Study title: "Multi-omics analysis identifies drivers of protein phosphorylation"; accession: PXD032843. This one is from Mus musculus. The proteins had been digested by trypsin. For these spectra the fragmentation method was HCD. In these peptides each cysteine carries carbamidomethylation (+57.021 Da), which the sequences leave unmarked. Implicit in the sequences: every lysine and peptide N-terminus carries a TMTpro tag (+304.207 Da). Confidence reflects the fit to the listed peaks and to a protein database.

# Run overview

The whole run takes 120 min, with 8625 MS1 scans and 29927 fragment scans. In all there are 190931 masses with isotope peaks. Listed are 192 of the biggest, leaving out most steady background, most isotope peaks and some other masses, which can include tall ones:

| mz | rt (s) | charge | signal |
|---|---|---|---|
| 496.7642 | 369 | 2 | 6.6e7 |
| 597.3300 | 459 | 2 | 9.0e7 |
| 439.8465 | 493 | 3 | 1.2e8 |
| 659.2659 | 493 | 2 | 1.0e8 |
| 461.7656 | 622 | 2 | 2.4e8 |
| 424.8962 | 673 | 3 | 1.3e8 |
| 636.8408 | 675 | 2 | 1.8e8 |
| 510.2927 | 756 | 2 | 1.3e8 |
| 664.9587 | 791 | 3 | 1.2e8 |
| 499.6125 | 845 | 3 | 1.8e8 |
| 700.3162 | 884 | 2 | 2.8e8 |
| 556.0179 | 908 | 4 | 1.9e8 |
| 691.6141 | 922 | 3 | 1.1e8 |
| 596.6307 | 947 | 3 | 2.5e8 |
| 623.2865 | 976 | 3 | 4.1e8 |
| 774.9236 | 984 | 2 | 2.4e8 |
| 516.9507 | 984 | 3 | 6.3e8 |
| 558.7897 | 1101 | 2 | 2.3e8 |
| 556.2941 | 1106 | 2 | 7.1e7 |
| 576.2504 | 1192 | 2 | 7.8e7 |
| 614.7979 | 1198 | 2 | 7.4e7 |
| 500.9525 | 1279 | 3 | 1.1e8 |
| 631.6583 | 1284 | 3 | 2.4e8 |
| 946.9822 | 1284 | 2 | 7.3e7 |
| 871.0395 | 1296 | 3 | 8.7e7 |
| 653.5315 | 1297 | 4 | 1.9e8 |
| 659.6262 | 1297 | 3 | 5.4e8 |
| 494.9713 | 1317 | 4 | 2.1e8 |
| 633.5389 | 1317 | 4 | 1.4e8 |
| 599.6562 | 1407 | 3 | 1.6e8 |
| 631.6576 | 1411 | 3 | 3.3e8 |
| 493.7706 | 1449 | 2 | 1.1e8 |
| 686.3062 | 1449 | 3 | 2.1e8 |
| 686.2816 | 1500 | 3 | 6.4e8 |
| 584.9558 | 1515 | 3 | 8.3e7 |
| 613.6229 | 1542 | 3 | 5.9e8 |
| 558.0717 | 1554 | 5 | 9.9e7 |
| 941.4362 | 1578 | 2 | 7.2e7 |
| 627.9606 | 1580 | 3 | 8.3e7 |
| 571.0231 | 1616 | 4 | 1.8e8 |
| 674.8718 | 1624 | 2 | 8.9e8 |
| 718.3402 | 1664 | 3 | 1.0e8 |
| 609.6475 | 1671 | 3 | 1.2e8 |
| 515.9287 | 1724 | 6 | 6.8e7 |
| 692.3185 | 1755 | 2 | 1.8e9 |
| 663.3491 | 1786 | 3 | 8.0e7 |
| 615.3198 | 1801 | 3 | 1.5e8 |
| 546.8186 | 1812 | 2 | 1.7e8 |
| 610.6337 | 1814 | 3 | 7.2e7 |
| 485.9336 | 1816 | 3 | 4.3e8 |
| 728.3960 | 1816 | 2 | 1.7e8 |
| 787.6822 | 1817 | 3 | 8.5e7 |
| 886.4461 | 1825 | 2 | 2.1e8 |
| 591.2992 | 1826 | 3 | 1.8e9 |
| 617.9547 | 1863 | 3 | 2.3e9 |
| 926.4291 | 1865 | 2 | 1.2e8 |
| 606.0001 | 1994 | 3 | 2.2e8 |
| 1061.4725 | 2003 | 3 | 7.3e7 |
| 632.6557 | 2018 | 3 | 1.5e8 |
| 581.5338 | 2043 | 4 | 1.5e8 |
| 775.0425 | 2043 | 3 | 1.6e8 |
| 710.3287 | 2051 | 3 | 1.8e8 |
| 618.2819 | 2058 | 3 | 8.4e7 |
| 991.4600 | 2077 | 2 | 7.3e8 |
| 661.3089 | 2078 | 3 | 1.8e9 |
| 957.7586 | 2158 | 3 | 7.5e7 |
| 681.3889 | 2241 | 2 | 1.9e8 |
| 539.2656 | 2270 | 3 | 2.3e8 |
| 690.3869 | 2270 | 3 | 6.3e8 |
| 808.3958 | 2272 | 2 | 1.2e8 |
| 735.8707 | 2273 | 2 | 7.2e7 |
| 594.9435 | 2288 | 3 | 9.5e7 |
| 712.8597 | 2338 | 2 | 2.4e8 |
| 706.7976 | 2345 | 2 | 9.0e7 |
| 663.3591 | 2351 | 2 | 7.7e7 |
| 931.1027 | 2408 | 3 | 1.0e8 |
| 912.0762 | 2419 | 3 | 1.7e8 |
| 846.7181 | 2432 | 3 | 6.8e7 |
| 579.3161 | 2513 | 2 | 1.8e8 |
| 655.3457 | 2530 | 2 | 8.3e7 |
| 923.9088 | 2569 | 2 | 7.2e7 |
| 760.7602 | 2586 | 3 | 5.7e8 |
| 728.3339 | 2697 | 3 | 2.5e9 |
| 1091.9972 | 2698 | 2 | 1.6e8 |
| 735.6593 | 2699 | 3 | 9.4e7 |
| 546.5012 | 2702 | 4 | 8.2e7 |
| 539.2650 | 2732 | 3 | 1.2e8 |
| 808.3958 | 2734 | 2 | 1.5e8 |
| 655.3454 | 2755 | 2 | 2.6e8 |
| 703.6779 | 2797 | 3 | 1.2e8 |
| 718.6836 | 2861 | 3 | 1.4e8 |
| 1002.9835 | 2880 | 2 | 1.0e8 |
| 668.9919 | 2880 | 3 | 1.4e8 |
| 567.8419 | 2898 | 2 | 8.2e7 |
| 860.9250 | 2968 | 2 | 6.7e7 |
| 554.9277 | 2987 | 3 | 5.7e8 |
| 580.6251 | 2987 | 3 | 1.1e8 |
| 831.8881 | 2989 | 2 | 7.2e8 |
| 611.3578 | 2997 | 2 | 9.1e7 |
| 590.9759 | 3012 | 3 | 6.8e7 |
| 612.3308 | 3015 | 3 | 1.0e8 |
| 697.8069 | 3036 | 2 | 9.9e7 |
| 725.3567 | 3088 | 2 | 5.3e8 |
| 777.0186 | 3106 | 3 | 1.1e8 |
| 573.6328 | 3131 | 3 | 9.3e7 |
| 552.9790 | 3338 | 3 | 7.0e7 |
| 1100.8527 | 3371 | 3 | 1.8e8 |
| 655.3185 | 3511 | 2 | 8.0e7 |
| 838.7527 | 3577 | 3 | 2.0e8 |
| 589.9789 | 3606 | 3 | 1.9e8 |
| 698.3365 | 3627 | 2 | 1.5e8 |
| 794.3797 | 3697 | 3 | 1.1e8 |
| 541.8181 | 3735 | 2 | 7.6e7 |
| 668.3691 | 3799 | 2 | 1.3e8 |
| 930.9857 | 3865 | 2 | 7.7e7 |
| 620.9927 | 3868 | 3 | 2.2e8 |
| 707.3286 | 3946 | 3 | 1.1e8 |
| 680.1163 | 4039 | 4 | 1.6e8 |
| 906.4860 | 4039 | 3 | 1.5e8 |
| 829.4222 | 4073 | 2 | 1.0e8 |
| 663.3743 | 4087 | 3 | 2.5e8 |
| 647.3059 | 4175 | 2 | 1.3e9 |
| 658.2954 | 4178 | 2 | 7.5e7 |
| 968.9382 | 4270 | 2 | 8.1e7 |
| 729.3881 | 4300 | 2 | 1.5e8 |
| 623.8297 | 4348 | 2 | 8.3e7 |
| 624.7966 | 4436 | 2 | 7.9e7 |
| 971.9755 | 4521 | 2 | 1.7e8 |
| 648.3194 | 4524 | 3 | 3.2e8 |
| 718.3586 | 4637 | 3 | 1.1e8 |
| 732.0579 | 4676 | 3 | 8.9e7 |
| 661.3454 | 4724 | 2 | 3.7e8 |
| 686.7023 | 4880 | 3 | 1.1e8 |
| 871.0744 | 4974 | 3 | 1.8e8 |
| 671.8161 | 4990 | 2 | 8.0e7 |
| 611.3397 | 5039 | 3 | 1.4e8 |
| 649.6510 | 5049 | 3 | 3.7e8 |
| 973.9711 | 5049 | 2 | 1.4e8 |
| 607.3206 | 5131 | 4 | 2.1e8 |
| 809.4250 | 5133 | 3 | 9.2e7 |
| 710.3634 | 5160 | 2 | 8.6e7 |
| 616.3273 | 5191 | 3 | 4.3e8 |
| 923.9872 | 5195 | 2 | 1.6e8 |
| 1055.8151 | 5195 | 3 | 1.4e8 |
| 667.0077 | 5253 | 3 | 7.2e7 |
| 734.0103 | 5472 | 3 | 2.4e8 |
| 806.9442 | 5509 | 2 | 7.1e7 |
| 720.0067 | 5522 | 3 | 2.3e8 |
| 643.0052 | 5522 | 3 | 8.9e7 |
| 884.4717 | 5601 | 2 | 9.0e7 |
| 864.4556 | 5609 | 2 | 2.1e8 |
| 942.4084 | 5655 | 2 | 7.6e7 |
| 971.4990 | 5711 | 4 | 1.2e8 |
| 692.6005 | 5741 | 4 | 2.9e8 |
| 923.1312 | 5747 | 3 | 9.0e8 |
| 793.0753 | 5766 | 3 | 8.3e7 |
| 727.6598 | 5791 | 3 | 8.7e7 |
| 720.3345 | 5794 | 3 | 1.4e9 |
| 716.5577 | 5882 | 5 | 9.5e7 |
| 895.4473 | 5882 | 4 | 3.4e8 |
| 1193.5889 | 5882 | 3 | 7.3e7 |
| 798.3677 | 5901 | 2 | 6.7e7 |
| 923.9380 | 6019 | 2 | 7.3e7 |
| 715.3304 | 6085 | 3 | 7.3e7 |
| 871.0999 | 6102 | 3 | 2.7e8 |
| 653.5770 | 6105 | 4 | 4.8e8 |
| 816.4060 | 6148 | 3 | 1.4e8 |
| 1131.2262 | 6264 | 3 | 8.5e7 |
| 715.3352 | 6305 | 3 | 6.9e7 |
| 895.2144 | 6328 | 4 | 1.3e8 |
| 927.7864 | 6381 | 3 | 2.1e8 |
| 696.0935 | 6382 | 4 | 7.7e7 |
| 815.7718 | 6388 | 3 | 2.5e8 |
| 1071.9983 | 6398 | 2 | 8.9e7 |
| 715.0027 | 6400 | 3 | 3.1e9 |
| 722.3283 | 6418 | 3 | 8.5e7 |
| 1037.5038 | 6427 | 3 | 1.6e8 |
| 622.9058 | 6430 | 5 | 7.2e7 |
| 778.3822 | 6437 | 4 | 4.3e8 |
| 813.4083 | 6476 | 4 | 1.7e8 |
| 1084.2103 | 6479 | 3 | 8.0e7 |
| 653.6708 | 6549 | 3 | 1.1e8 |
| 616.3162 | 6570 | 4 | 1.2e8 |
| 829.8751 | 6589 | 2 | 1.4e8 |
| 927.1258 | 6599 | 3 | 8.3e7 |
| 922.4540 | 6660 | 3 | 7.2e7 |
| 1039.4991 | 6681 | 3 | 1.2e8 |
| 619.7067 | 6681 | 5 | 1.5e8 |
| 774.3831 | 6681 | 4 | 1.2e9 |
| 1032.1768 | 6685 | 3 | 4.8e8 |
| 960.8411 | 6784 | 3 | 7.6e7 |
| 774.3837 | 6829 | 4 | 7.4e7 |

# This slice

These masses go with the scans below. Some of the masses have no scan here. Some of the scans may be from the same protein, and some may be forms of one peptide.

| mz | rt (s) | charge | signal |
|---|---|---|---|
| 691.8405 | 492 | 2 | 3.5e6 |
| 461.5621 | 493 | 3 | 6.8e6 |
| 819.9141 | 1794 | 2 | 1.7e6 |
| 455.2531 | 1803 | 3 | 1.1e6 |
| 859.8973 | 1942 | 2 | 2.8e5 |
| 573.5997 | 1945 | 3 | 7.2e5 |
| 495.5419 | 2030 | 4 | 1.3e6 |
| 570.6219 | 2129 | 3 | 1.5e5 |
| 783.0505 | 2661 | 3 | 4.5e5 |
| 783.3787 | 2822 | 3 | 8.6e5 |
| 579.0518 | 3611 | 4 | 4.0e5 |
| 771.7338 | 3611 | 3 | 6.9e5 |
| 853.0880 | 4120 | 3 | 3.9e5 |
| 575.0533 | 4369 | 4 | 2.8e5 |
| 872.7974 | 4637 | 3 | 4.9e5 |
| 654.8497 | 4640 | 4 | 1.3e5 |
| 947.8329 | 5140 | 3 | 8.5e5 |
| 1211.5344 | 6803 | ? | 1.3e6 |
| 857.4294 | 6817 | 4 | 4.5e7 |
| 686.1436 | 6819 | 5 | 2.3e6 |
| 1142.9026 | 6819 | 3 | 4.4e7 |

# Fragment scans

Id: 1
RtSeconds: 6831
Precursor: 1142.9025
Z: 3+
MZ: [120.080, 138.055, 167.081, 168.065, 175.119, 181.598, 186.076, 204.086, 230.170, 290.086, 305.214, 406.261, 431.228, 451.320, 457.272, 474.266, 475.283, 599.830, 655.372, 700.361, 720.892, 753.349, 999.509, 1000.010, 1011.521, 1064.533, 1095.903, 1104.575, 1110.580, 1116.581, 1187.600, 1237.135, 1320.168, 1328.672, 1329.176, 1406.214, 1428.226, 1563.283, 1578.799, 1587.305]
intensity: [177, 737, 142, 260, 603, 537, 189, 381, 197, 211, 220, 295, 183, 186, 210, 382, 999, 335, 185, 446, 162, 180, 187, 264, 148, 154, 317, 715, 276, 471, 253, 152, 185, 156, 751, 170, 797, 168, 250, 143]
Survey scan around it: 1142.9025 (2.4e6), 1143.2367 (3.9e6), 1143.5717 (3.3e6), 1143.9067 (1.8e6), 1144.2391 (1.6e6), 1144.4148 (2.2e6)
Peaks accounted for: 175.119 y(1), 474.266 y(4), 700.361 y(6), 599.830 y(11) 2+, 720.892 y(13) 2+, 999.509 y(18) 2+, 1328.672 y(24) 2+, 406.261 b(1), 1011.521 y(9)-NH3, 1110.580 y(10)-NH3, 1320.168 y(24)-NH3 2+, 475.283 b(2)-H3PO4, 753.349 b(4)-H2O, 1428.226 b(24)-H3PO4 2+, 431.228 int PSVF, 120.080 immonium F, 305.214 whole tag, 1000.010 y(18) 2+ 13C
Interpretation: TS(ph)PTPSVFVELGEEELEAVTARPEAVER (85%)

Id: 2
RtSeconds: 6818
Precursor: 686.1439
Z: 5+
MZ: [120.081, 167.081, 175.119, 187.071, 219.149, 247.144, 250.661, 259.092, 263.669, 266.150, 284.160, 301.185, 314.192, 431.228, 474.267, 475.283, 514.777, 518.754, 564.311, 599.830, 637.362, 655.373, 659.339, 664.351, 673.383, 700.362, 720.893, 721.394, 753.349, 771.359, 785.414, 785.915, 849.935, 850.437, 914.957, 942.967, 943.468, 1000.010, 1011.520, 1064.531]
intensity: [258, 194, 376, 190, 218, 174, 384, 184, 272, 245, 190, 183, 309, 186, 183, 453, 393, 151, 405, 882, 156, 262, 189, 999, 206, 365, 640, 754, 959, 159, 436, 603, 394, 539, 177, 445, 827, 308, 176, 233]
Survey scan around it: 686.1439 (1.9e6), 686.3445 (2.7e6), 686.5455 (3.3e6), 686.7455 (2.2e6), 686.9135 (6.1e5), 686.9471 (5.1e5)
The same neutral mass as scan 1, in a different charge state and at about the same time. Recurring here: that scan's y(1), y(4), y(6), y(11) 2+ and y(13) 2+.
Peaks accounted for: 175.119 y(1), 474.267 y(4), 700.362 y(6), 514.777 y(9) 2+, 564.311 y(10) 2+, 599.830 y(11) 2+, 664.351 y(12) 2+, 720.893 y(13) 2+, 785.414 y(14) 2+, 849.935 y(15) 2+, 942.967 y(17) 2+, 771.359 b(4), 1011.520 y(9)-NH3, 475.283 b(2)-H3PO4, 673.383 b(4)-H3PO4, 753.349 b(4)-H2O, 187.071 int GE, 219.149 int VF-CO, 247.144 int VF, 259.092 int EE, 266.150 int PSV-H2O, 284.160 int PSV, 431.228 int PSVF, 659.339 int PSVFVE, 120.081 immonium F, 721.394 y(13) 2+ 13C, 785.915 y(14) 2+ 13C, 850.437 y(15) 2+ 13C, 943.468 y(17) 2+ 13C
Interpretation: TS(ph)PTPSVFVELGEEELEAVTARPEAVER (70%); alternatively T(ph)SPTPSVFVELGEEELEAVTARPEAVER (15%)
The site of the modification is ambiguous.

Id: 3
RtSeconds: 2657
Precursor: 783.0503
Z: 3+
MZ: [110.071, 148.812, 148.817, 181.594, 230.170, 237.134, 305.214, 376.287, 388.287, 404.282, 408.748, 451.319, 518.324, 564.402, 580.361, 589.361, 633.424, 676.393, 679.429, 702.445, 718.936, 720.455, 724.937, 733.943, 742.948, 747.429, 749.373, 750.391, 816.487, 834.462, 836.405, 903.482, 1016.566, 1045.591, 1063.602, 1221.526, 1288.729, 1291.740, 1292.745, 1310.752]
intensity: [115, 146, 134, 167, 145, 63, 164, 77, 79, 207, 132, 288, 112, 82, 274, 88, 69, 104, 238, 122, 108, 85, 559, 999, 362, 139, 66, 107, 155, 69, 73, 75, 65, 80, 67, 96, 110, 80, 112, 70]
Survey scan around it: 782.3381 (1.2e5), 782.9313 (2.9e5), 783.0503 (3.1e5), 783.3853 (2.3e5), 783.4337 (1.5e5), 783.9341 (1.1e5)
Peaks accounted for: 451.319 y(1), 580.361 y(2), 679.429 y(3), 816.487 y(4), 408.748 y(4) 2+, 749.373 b(4), 836.405 b(5), 1221.526 b(9)-H3PO4, 750.391 parent-H3PO4 3+, 110.071 immonium H, 305.214 whole tag
Interpretation: SENNSS(ph)NSDIVHVEK (50%); alternatively SENNSSNS(ph)DIVHVEK (40%)
The site of the modification is ambiguous.

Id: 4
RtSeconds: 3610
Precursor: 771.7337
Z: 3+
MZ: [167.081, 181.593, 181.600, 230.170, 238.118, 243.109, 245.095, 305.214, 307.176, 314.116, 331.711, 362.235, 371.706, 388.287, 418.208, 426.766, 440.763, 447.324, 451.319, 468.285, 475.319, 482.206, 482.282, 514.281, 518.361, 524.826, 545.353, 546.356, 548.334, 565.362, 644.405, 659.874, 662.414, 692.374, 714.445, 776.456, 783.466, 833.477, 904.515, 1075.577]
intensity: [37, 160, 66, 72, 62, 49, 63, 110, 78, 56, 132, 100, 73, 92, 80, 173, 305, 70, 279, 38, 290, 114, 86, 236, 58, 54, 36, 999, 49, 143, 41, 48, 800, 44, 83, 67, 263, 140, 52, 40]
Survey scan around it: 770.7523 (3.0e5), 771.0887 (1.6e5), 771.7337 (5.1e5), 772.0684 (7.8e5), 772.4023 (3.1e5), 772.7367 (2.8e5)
Peaks accounted for: 451.319 y(1), 565.362 y(2), 662.414 y(3), 331.711 y(3) 2+, 776.456 y(4), 833.477 y(5), 904.515 y(6), 1075.577 y(8), 362.235 b(1), 475.319 b(2), 546.356 b(3), 714.445 b(5), 548.334 y(2)-NH3, 644.405 y(3)-H2O, 783.466 b(6)-H3PO4, 447.324 a(2), 518.361 a(3), 243.109 int GNA, 245.095 int PM(ox), 305.214 whole tag
Interpretation: GIAPAS(ph)PM(ox)LGNAGNPNK (99%)

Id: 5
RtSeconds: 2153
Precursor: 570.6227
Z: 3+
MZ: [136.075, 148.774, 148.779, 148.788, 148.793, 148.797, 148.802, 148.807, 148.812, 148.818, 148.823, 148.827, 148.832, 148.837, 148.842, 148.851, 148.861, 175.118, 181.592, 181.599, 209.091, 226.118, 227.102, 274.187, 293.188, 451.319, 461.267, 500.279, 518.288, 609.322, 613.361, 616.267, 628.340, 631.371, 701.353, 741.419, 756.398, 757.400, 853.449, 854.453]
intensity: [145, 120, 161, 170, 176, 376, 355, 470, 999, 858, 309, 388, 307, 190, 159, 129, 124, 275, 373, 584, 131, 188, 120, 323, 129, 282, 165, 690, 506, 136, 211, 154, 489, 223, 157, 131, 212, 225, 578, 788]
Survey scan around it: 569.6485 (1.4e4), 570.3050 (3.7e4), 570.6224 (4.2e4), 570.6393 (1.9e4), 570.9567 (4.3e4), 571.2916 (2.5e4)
Peaks accounted for: 175.118 y(1), 274.187 y(2), 500.279 y(4), 628.340 y(6), 756.398 y(7), 853.449 y(8), 616.267 b(3), 461.267 b(2)-H3PO4, 518.288 b(3)-H3PO4, 631.371 b(4)-H3PO4, 226.118 int GAP
Interpretation: SS(ph)GLQPQGAPEVR (70%); alternatively S(ph)SGLQPQGAPEVR (30%)
The site of the modification is ambiguous.

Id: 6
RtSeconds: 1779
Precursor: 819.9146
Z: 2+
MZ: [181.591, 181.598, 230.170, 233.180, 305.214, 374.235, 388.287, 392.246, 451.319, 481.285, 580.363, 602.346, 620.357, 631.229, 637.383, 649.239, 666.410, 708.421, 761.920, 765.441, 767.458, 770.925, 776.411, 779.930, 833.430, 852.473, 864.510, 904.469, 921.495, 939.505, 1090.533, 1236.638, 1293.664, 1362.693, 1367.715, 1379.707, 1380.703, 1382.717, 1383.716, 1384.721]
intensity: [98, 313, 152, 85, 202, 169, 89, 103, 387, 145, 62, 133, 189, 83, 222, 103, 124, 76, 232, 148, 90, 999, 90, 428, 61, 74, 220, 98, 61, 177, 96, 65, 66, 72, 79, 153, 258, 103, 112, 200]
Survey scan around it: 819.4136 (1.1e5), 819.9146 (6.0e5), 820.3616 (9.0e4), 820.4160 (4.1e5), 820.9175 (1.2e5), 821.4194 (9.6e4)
Peaks accounted for: 451.319 y(1), 580.363 y(2), 637.383 y(3), 708.421 y(4), 765.441 y(5), 852.473 y(6), 392.246 b(1), 620.357 b(3), 921.495 y(7)-H3PO4, 602.346 b(3)-H2O, 776.411 b(5)-H3PO4, 833.430 b(6)-H3PO4, 904.469 b(7)-H3PO4, 1090.533 b(9)-H3PO4, 770.925 parent-H3PO4 2+, 305.214 whole tag
Interpretation: SLDS(ph)SGAGEK (50%); alternatively S(ph)LDSSGAGEK (45%)
The site of the modification is ambiguous.

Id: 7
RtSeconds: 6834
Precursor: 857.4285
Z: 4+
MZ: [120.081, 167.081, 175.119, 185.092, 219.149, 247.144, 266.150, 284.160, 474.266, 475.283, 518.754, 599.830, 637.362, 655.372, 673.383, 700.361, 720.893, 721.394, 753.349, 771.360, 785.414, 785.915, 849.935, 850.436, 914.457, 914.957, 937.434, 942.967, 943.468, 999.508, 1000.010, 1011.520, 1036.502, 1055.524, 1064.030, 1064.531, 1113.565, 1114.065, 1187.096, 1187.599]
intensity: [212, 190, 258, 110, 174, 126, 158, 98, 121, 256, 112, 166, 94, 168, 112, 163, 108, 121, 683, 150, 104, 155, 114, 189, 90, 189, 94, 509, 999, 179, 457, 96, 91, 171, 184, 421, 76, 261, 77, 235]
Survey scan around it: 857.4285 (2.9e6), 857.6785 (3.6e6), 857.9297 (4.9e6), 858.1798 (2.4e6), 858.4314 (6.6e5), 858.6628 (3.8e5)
The same neutral mass as scan 1, at another charge and at about the same time. The peaks in common include scan 1's y(1), y(4), y(6), y(11) 2+, y(13) 2+ and y(18) 2+.
Peaks accounted for: 175.119 y(1), 474.266 y(4), 700.361 y(6), 599.830 y(11) 2+, 720.893 y(13) 2+, 785.414 y(14) 2+, 849.935 y(15) 2+, 914.457 y(16) 2+, 942.967 y(17) 2+, 999.508 y(18) 2+, 1064.030 y(19) 2+, 1113.565 y(20) 2+, 1187.096 y(21) 2+, 771.360 b(4), 1011.520 y(9)-NH3, 1055.524 y(19)-NH3 2+, 475.283 b(2)-H3PO4, 673.383 b(4)-H3PO4, 753.349 b(4)-H2O, 937.434 b(6)-H2O, 1036.502 b(7)-H2O, 167.081 int PS-H2O, 185.092 int PS, 219.149 int VF-CO, 247.144 int VF, 266.150 int PSV-H2O, 284.160 int PSV, 120.081 immonium F, 721.394 y(13) 2+ 13C, 785.915 y(14) 2+ 13C, 850.436 y(15) 2+ 13C, 914.957 y(16) 2+ 13C, 943.468 y(17) 2+ 13C, 1064.531 y(19) 2+ 13C
Interpretation: TS(ph)PTPSVFVELGEEELEAVTARPEAVER (80%); alternatively T(ph)SPTPSVFVELGEEELEAVTARPEAVER (20%)
The site of the modification is ambiguous.

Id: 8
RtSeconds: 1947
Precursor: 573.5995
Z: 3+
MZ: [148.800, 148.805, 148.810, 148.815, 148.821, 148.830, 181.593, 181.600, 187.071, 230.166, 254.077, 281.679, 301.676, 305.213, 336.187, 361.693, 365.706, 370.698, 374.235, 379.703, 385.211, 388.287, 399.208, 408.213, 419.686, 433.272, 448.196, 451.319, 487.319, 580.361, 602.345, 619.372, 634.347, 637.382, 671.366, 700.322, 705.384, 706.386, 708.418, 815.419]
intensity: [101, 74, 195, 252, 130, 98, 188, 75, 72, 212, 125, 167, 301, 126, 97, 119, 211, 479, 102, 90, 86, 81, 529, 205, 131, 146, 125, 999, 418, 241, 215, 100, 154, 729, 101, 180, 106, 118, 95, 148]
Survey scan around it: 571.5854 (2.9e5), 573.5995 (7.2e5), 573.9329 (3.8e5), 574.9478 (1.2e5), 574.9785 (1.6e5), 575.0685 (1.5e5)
Peaks accounted for: 451.319 y(1), 580.361 y(2), 637.382 y(3), 708.418 y(4), 700.322 b(3), 281.679 y(2)-H2O 2+, 619.372 y(3)-H2O, 487.319 b(2)-H3PO4, 602.345 b(3)-H3PO4, 305.213 whole tag
Interpretation: S(ph)LDS(ph)SGAGEK (50%); alternatively S(ph)LDSS(ph)GAGEK (45%)
The site of the modification is ambiguous.

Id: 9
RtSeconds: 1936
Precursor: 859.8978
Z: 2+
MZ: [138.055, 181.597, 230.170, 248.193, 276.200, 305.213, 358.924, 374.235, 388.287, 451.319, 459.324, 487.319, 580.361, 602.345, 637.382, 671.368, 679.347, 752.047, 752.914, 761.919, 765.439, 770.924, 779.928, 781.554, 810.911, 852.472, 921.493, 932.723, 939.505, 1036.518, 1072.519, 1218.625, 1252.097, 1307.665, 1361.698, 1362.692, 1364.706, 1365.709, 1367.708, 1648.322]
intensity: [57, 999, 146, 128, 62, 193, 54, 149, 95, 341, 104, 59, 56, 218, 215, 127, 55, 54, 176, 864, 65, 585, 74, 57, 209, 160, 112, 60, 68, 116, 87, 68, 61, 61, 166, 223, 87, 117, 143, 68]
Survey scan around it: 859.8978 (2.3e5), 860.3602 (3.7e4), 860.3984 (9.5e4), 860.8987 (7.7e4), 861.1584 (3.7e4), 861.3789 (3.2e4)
Peaks accounted for: 451.319 y(1), 580.361 y(2), 637.382 y(3), 765.439 y(5), 852.472 y(6), 921.493 y(7)-H3PO4, 1036.518 y(8)-H3PO4, 487.319 b(2)-H3PO4, 602.345 b(3)-H3PO4, 810.911 parent-H3PO4 2+, 305.213 whole tag
Interpretation: S(ph)LDS(ph)SGAGEK (95%)

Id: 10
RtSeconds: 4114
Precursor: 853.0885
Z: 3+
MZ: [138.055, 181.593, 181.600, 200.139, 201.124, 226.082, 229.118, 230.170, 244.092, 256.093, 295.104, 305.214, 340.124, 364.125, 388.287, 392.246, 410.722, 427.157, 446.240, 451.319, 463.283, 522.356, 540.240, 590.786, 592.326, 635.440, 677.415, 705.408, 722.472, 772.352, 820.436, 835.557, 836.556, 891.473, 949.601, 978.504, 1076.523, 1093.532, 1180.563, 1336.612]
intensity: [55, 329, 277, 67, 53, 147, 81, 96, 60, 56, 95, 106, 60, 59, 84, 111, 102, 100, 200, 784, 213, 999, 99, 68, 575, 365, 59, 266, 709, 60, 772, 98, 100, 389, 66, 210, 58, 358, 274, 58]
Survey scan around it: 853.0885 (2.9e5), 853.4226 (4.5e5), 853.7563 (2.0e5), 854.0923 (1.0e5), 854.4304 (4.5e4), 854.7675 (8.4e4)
Peaks accounted for: 451.319 y(1), 522.356 y(2), 635.440 y(3), 722.472 y(4), 835.557 y(5), 949.601 y(6), 392.246 b(1), 463.283 b(2), 592.326 b(3), 705.408 b(4), 820.436 b(5), 891.473 b(6), 978.504 b(7), 1093.532 b(8), 1180.563 b(9), 1336.612 b(11)-H3PO4, 677.415 a(4), 201.124 int LS, 229.118 int LD, 305.214 whole tag, 836.556 y(5) 13C
Interpretation: SAELDASDSSS(ph)SSNLSLAK (35%); alternatively SAELDASDSSSSS(ph)NLSLAK (25%); alternatively SAELDASDSSSS(ph)SNLSLAK (20%); alternatively SAELDASDSS(ph)SSSNLSLAK (20%)
The site of the modification is ambiguous.

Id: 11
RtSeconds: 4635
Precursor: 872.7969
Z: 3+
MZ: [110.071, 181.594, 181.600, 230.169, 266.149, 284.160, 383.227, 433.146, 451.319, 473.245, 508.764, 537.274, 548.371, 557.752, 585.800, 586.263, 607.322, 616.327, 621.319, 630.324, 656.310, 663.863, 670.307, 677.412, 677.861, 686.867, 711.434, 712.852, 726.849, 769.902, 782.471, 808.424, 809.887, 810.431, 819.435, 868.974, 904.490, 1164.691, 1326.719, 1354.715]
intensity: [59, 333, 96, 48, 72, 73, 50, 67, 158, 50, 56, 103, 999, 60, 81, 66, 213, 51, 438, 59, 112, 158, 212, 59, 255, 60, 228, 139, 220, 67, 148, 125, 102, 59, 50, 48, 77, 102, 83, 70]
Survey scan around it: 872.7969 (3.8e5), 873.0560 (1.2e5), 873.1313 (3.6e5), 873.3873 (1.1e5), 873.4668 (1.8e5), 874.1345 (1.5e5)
Peaks accounted for: 451.319 y(1), 548.371 y(2), 711.434 y(3), 782.471 y(4), 1164.691 y(8), 557.752 b(6) 2+, 586.263 b(7) 2+, 670.307 b(9) 2+, 726.849 b(10) 2+, 383.227 y(4)-NH3 2+, 808.424 b(4)-H3PO4, 473.245 b(5)-H3PO4 2+, 508.764 b(6)-H3PO4 2+, 537.274 b(7)-H3PO4 2+, 585.800 b(8)-H3PO4 2+, 621.319 b(9)-H3PO4 2+, 1354.715 b(10)-H3PO4, 677.861 b(10)-H3PO4 2+, 769.902 b(12)-H3PO4 2+, 809.887 b(12)-H2O 2+, 819.435 b(13)-H3PO4 2+, 868.974 b(14)-H3PO4 2+, 904.490 b(15)-H3PO4 2+, 266.149 int PSV-H2O, 284.160 int PSV, 110.071 immonium H
Interpretation: RYS(ph)DHAGPAIPSVVAYPK (99%)

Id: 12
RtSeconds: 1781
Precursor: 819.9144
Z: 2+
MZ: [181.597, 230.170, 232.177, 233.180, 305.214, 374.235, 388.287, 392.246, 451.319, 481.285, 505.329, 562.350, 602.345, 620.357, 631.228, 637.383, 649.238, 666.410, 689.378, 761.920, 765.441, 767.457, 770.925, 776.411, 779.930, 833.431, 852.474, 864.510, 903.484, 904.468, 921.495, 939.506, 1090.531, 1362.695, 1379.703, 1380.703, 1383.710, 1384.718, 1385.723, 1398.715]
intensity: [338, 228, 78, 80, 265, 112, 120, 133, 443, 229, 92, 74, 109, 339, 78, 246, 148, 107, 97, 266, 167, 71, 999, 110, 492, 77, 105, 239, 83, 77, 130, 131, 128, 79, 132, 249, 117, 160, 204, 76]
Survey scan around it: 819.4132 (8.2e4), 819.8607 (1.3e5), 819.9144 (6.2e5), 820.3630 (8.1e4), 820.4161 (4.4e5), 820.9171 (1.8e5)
Compared with scan 9, this peptide measures about 79.97 Da lighter. Recurring here: scan 9's y(1), y(3), y(5) and y(6).
Peaks accounted for: 451.319 y(1), 637.383 y(3), 765.441 y(5), 852.474 y(6), 392.246 b(1), 505.329 b(2), 620.357 b(3), 562.350 y(2)-H2O, 921.495 y(7)-H3PO4, 602.345 b(3)-H2O, 689.378 b(4)-H3PO4, 776.411 b(5)-H3PO4, 833.431 b(6)-H3PO4, 904.468 b(7)-H3PO4, 1090.531 b(9)-H3PO4, 770.925 parent-H3PO4 2+, 305.214 whole tag
Interpretation: SLDS(ph)SGAGEK (95%)

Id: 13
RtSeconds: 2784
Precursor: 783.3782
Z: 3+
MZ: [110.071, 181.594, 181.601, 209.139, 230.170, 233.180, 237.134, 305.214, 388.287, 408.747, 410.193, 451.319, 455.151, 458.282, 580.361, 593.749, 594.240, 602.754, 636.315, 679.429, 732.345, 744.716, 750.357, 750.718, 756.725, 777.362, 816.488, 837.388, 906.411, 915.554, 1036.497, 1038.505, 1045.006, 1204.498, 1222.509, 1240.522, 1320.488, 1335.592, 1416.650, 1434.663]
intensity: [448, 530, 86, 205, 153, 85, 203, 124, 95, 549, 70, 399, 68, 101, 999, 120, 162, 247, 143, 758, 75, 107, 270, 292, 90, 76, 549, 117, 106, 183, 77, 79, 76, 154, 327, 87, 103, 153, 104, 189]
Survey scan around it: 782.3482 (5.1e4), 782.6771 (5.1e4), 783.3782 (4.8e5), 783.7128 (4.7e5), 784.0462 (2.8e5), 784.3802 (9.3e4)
Peaks accounted for: 451.319 y(1), 580.361 y(2), 679.429 y(3), 816.488 y(4), 408.747 y(4) 2+, 915.554 y(5), 458.282 y(5) 2+, 636.315 b(3), 750.357 b(4), 1320.488 b(9), 732.345 b(4)-H2O, 906.411 b(6)-H3PO4, 1222.509 b(9)-H3PO4, 1335.592 b(10)-H3PO4, 1434.663 b(11)-H3PO4, 750.718 parent-H3PO4 3+, 209.139 int VH-CO, 237.134 int VH, 110.071 immonium H, 305.214 whole tag
Interpretation: SEN(deam)NS(ph)SNSDIVHVEK (75%)

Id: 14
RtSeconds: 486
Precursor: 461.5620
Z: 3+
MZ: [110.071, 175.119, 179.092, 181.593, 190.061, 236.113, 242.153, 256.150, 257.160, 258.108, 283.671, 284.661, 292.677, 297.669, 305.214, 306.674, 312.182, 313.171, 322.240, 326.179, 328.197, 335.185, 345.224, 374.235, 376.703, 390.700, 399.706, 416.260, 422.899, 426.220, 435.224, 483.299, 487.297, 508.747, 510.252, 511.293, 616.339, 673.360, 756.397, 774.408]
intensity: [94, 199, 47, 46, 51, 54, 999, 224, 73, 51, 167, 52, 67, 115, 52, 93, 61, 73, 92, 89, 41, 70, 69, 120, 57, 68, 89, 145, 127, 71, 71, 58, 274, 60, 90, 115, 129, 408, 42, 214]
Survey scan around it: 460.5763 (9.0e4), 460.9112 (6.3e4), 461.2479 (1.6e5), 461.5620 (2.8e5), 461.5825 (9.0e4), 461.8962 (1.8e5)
Peaks accounted for: 175.119 y(1), 345.224 y(3), 416.260 y(4), 487.297 y(5), 616.339 y(6), 673.360 y(7), 774.408 y(8), 257.160 y(2)-NH3, 328.197 y(3)-NH3, 756.397 y(8)-H2O, 511.293 b(2)-H3PO4, 256.150 b(2)-H3PO4 2+, 306.674 b(3)-H3PO4 2+, 335.185 b(4)-H3PO4 2+, 399.706 b(5)-H3PO4 2+, 435.224 b(6)-H3PO4 2+, 258.108 int GEA, 110.071 immonium H, 305.214 whole tag
Interpretation: S(ph)HTGEAAAVR (99%)

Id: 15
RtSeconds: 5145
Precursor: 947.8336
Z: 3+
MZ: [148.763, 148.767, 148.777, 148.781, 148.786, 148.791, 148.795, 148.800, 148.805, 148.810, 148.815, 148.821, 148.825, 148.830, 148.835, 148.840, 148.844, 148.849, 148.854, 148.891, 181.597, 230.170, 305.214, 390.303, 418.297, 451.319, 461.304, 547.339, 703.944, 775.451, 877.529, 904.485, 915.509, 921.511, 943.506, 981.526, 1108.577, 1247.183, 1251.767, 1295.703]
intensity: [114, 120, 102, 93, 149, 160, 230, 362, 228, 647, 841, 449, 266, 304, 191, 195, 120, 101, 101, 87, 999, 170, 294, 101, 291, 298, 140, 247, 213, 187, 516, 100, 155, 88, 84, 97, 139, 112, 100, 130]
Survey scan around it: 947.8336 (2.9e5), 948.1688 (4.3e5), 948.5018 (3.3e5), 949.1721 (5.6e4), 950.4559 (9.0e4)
Peaks accounted for: 451.319 y(1), 877.529 y(5), 703.944 y(7) 2+, 418.297 b(1), 547.339 b(2), 775.451 b(4), 904.485 b(5), 1108.577 b(7), 943.506 b(6)-H2O, 390.303 a(1), 305.214 whole tag
Interpretation: IEVEEGFCS(ph)PKPSEIK (99%)

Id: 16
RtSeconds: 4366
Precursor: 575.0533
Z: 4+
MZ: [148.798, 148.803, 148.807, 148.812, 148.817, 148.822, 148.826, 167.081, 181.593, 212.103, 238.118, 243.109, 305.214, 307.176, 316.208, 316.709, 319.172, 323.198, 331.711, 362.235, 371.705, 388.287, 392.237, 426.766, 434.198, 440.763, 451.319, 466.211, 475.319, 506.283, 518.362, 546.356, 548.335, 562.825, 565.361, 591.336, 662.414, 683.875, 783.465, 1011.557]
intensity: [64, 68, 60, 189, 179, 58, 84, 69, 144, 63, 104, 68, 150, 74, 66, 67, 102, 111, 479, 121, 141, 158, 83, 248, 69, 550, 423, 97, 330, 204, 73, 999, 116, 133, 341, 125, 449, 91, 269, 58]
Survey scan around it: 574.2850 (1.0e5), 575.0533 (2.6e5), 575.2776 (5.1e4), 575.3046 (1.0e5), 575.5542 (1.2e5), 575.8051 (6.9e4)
Relative to scan 4, this peptide measures about 16.00 Da lighter. Recurring here: scan 4's b(1), b(2), b(3), y(1), y(2), y(3) and y(3) 2+.
Peaks accounted for: 451.319 y(1), 565.361 y(2), 662.414 y(3), 331.711 y(3) 2+, 362.235 b(1), 475.319 b(2), 546.356 b(3), 548.335 y(2)-NH3, 323.198 y(3)-NH3 2+, 783.465 b(6)-H3PO4, 1011.557 b(8)-H3PO4, 518.362 a(3), 212.103 int NP, 243.109 int GNA, 305.214 whole tag
Interpretation: GIAPAS(ph)PMLGNAGNPNK (99%)

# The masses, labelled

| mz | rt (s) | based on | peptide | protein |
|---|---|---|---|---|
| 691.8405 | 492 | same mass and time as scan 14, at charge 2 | S(ph)HTGEAAAVR | Bcl2l13 |
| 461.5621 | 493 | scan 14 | S(ph)HTGEAAAVR | Bcl2l13 |
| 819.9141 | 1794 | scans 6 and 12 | SLDS(ph)SGAGEK | Bcl2l13 |
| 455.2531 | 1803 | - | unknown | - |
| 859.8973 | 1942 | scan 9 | S(ph)LDS(ph)SGAGEK | Bcl2l13 |
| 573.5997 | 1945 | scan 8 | S(ph)LDS(ph)SGAGEK (site uncertain) | Bcl2l13 |
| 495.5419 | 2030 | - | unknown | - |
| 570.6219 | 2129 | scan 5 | SS(ph)GLQPQGAPEVR (site uncertain) | Kif13b |
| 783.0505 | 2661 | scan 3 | SENNSS(ph)NSDIVHVEK (site uncertain) | Bcl2l13 |
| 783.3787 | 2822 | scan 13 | SEN(deam)NS(ph)SNSDIVHVEK (uncertain) | Bcl2l13, if the peptide is right |
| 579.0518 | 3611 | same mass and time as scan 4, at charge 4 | GIAPAS(ph)PM(ox)LGNAGNPNK | Mark3 |
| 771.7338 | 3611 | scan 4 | GIAPAS(ph)PM(ox)LGNAGNPNK | Mark3 |
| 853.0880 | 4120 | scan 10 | SAELDASDSSS(ph)SSNLSLAK (site uncertain) | Mark3 |
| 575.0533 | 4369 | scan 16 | GIAPAS(ph)PMLGNAGNPNK | Mark3 |
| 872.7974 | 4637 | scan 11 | RYS(ph)DHAGPAIPSVVAYPK | Mark3 |
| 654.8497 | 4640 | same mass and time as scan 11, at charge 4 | RYS(ph)DHAGPAIPSVVAYPK | Mark3 |
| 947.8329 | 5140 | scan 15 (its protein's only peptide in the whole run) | IEVEEGFCS(ph)PKPSEIK | Med13 (rests on one peptide) |
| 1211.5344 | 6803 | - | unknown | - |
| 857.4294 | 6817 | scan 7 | TS(ph)PTPSVFVELGEEELEAVTARPEAVER (site uncertain) | Bcl2l13 |
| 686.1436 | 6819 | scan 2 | TS(ph)PTPSVFVELGEEELEAVTARPEAVER (site uncertain) | Bcl2l13 |
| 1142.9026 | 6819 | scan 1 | TS(ph)PTPSVFVELGEEELEAVTARPEAVER | Bcl2l13 |

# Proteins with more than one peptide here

- Scans 1, 2, 3, 6, 7, 8, 9, 12 and 14: 4 peptides of Bcl-2-like protein 13 (Bcl2l13, P59017). These scans cover residues 285-309, 342-369 and 387-396 of its 434 residues. Scan 13 may belong here too.
- Scans 4, 10, 11 and 16: 3 peptides of MAP/microtubule affinity-regulating kinase 3 (Mark3, Q03141). These scans cover residues 368-386, 417-434 and 464-480 of its 753 residues.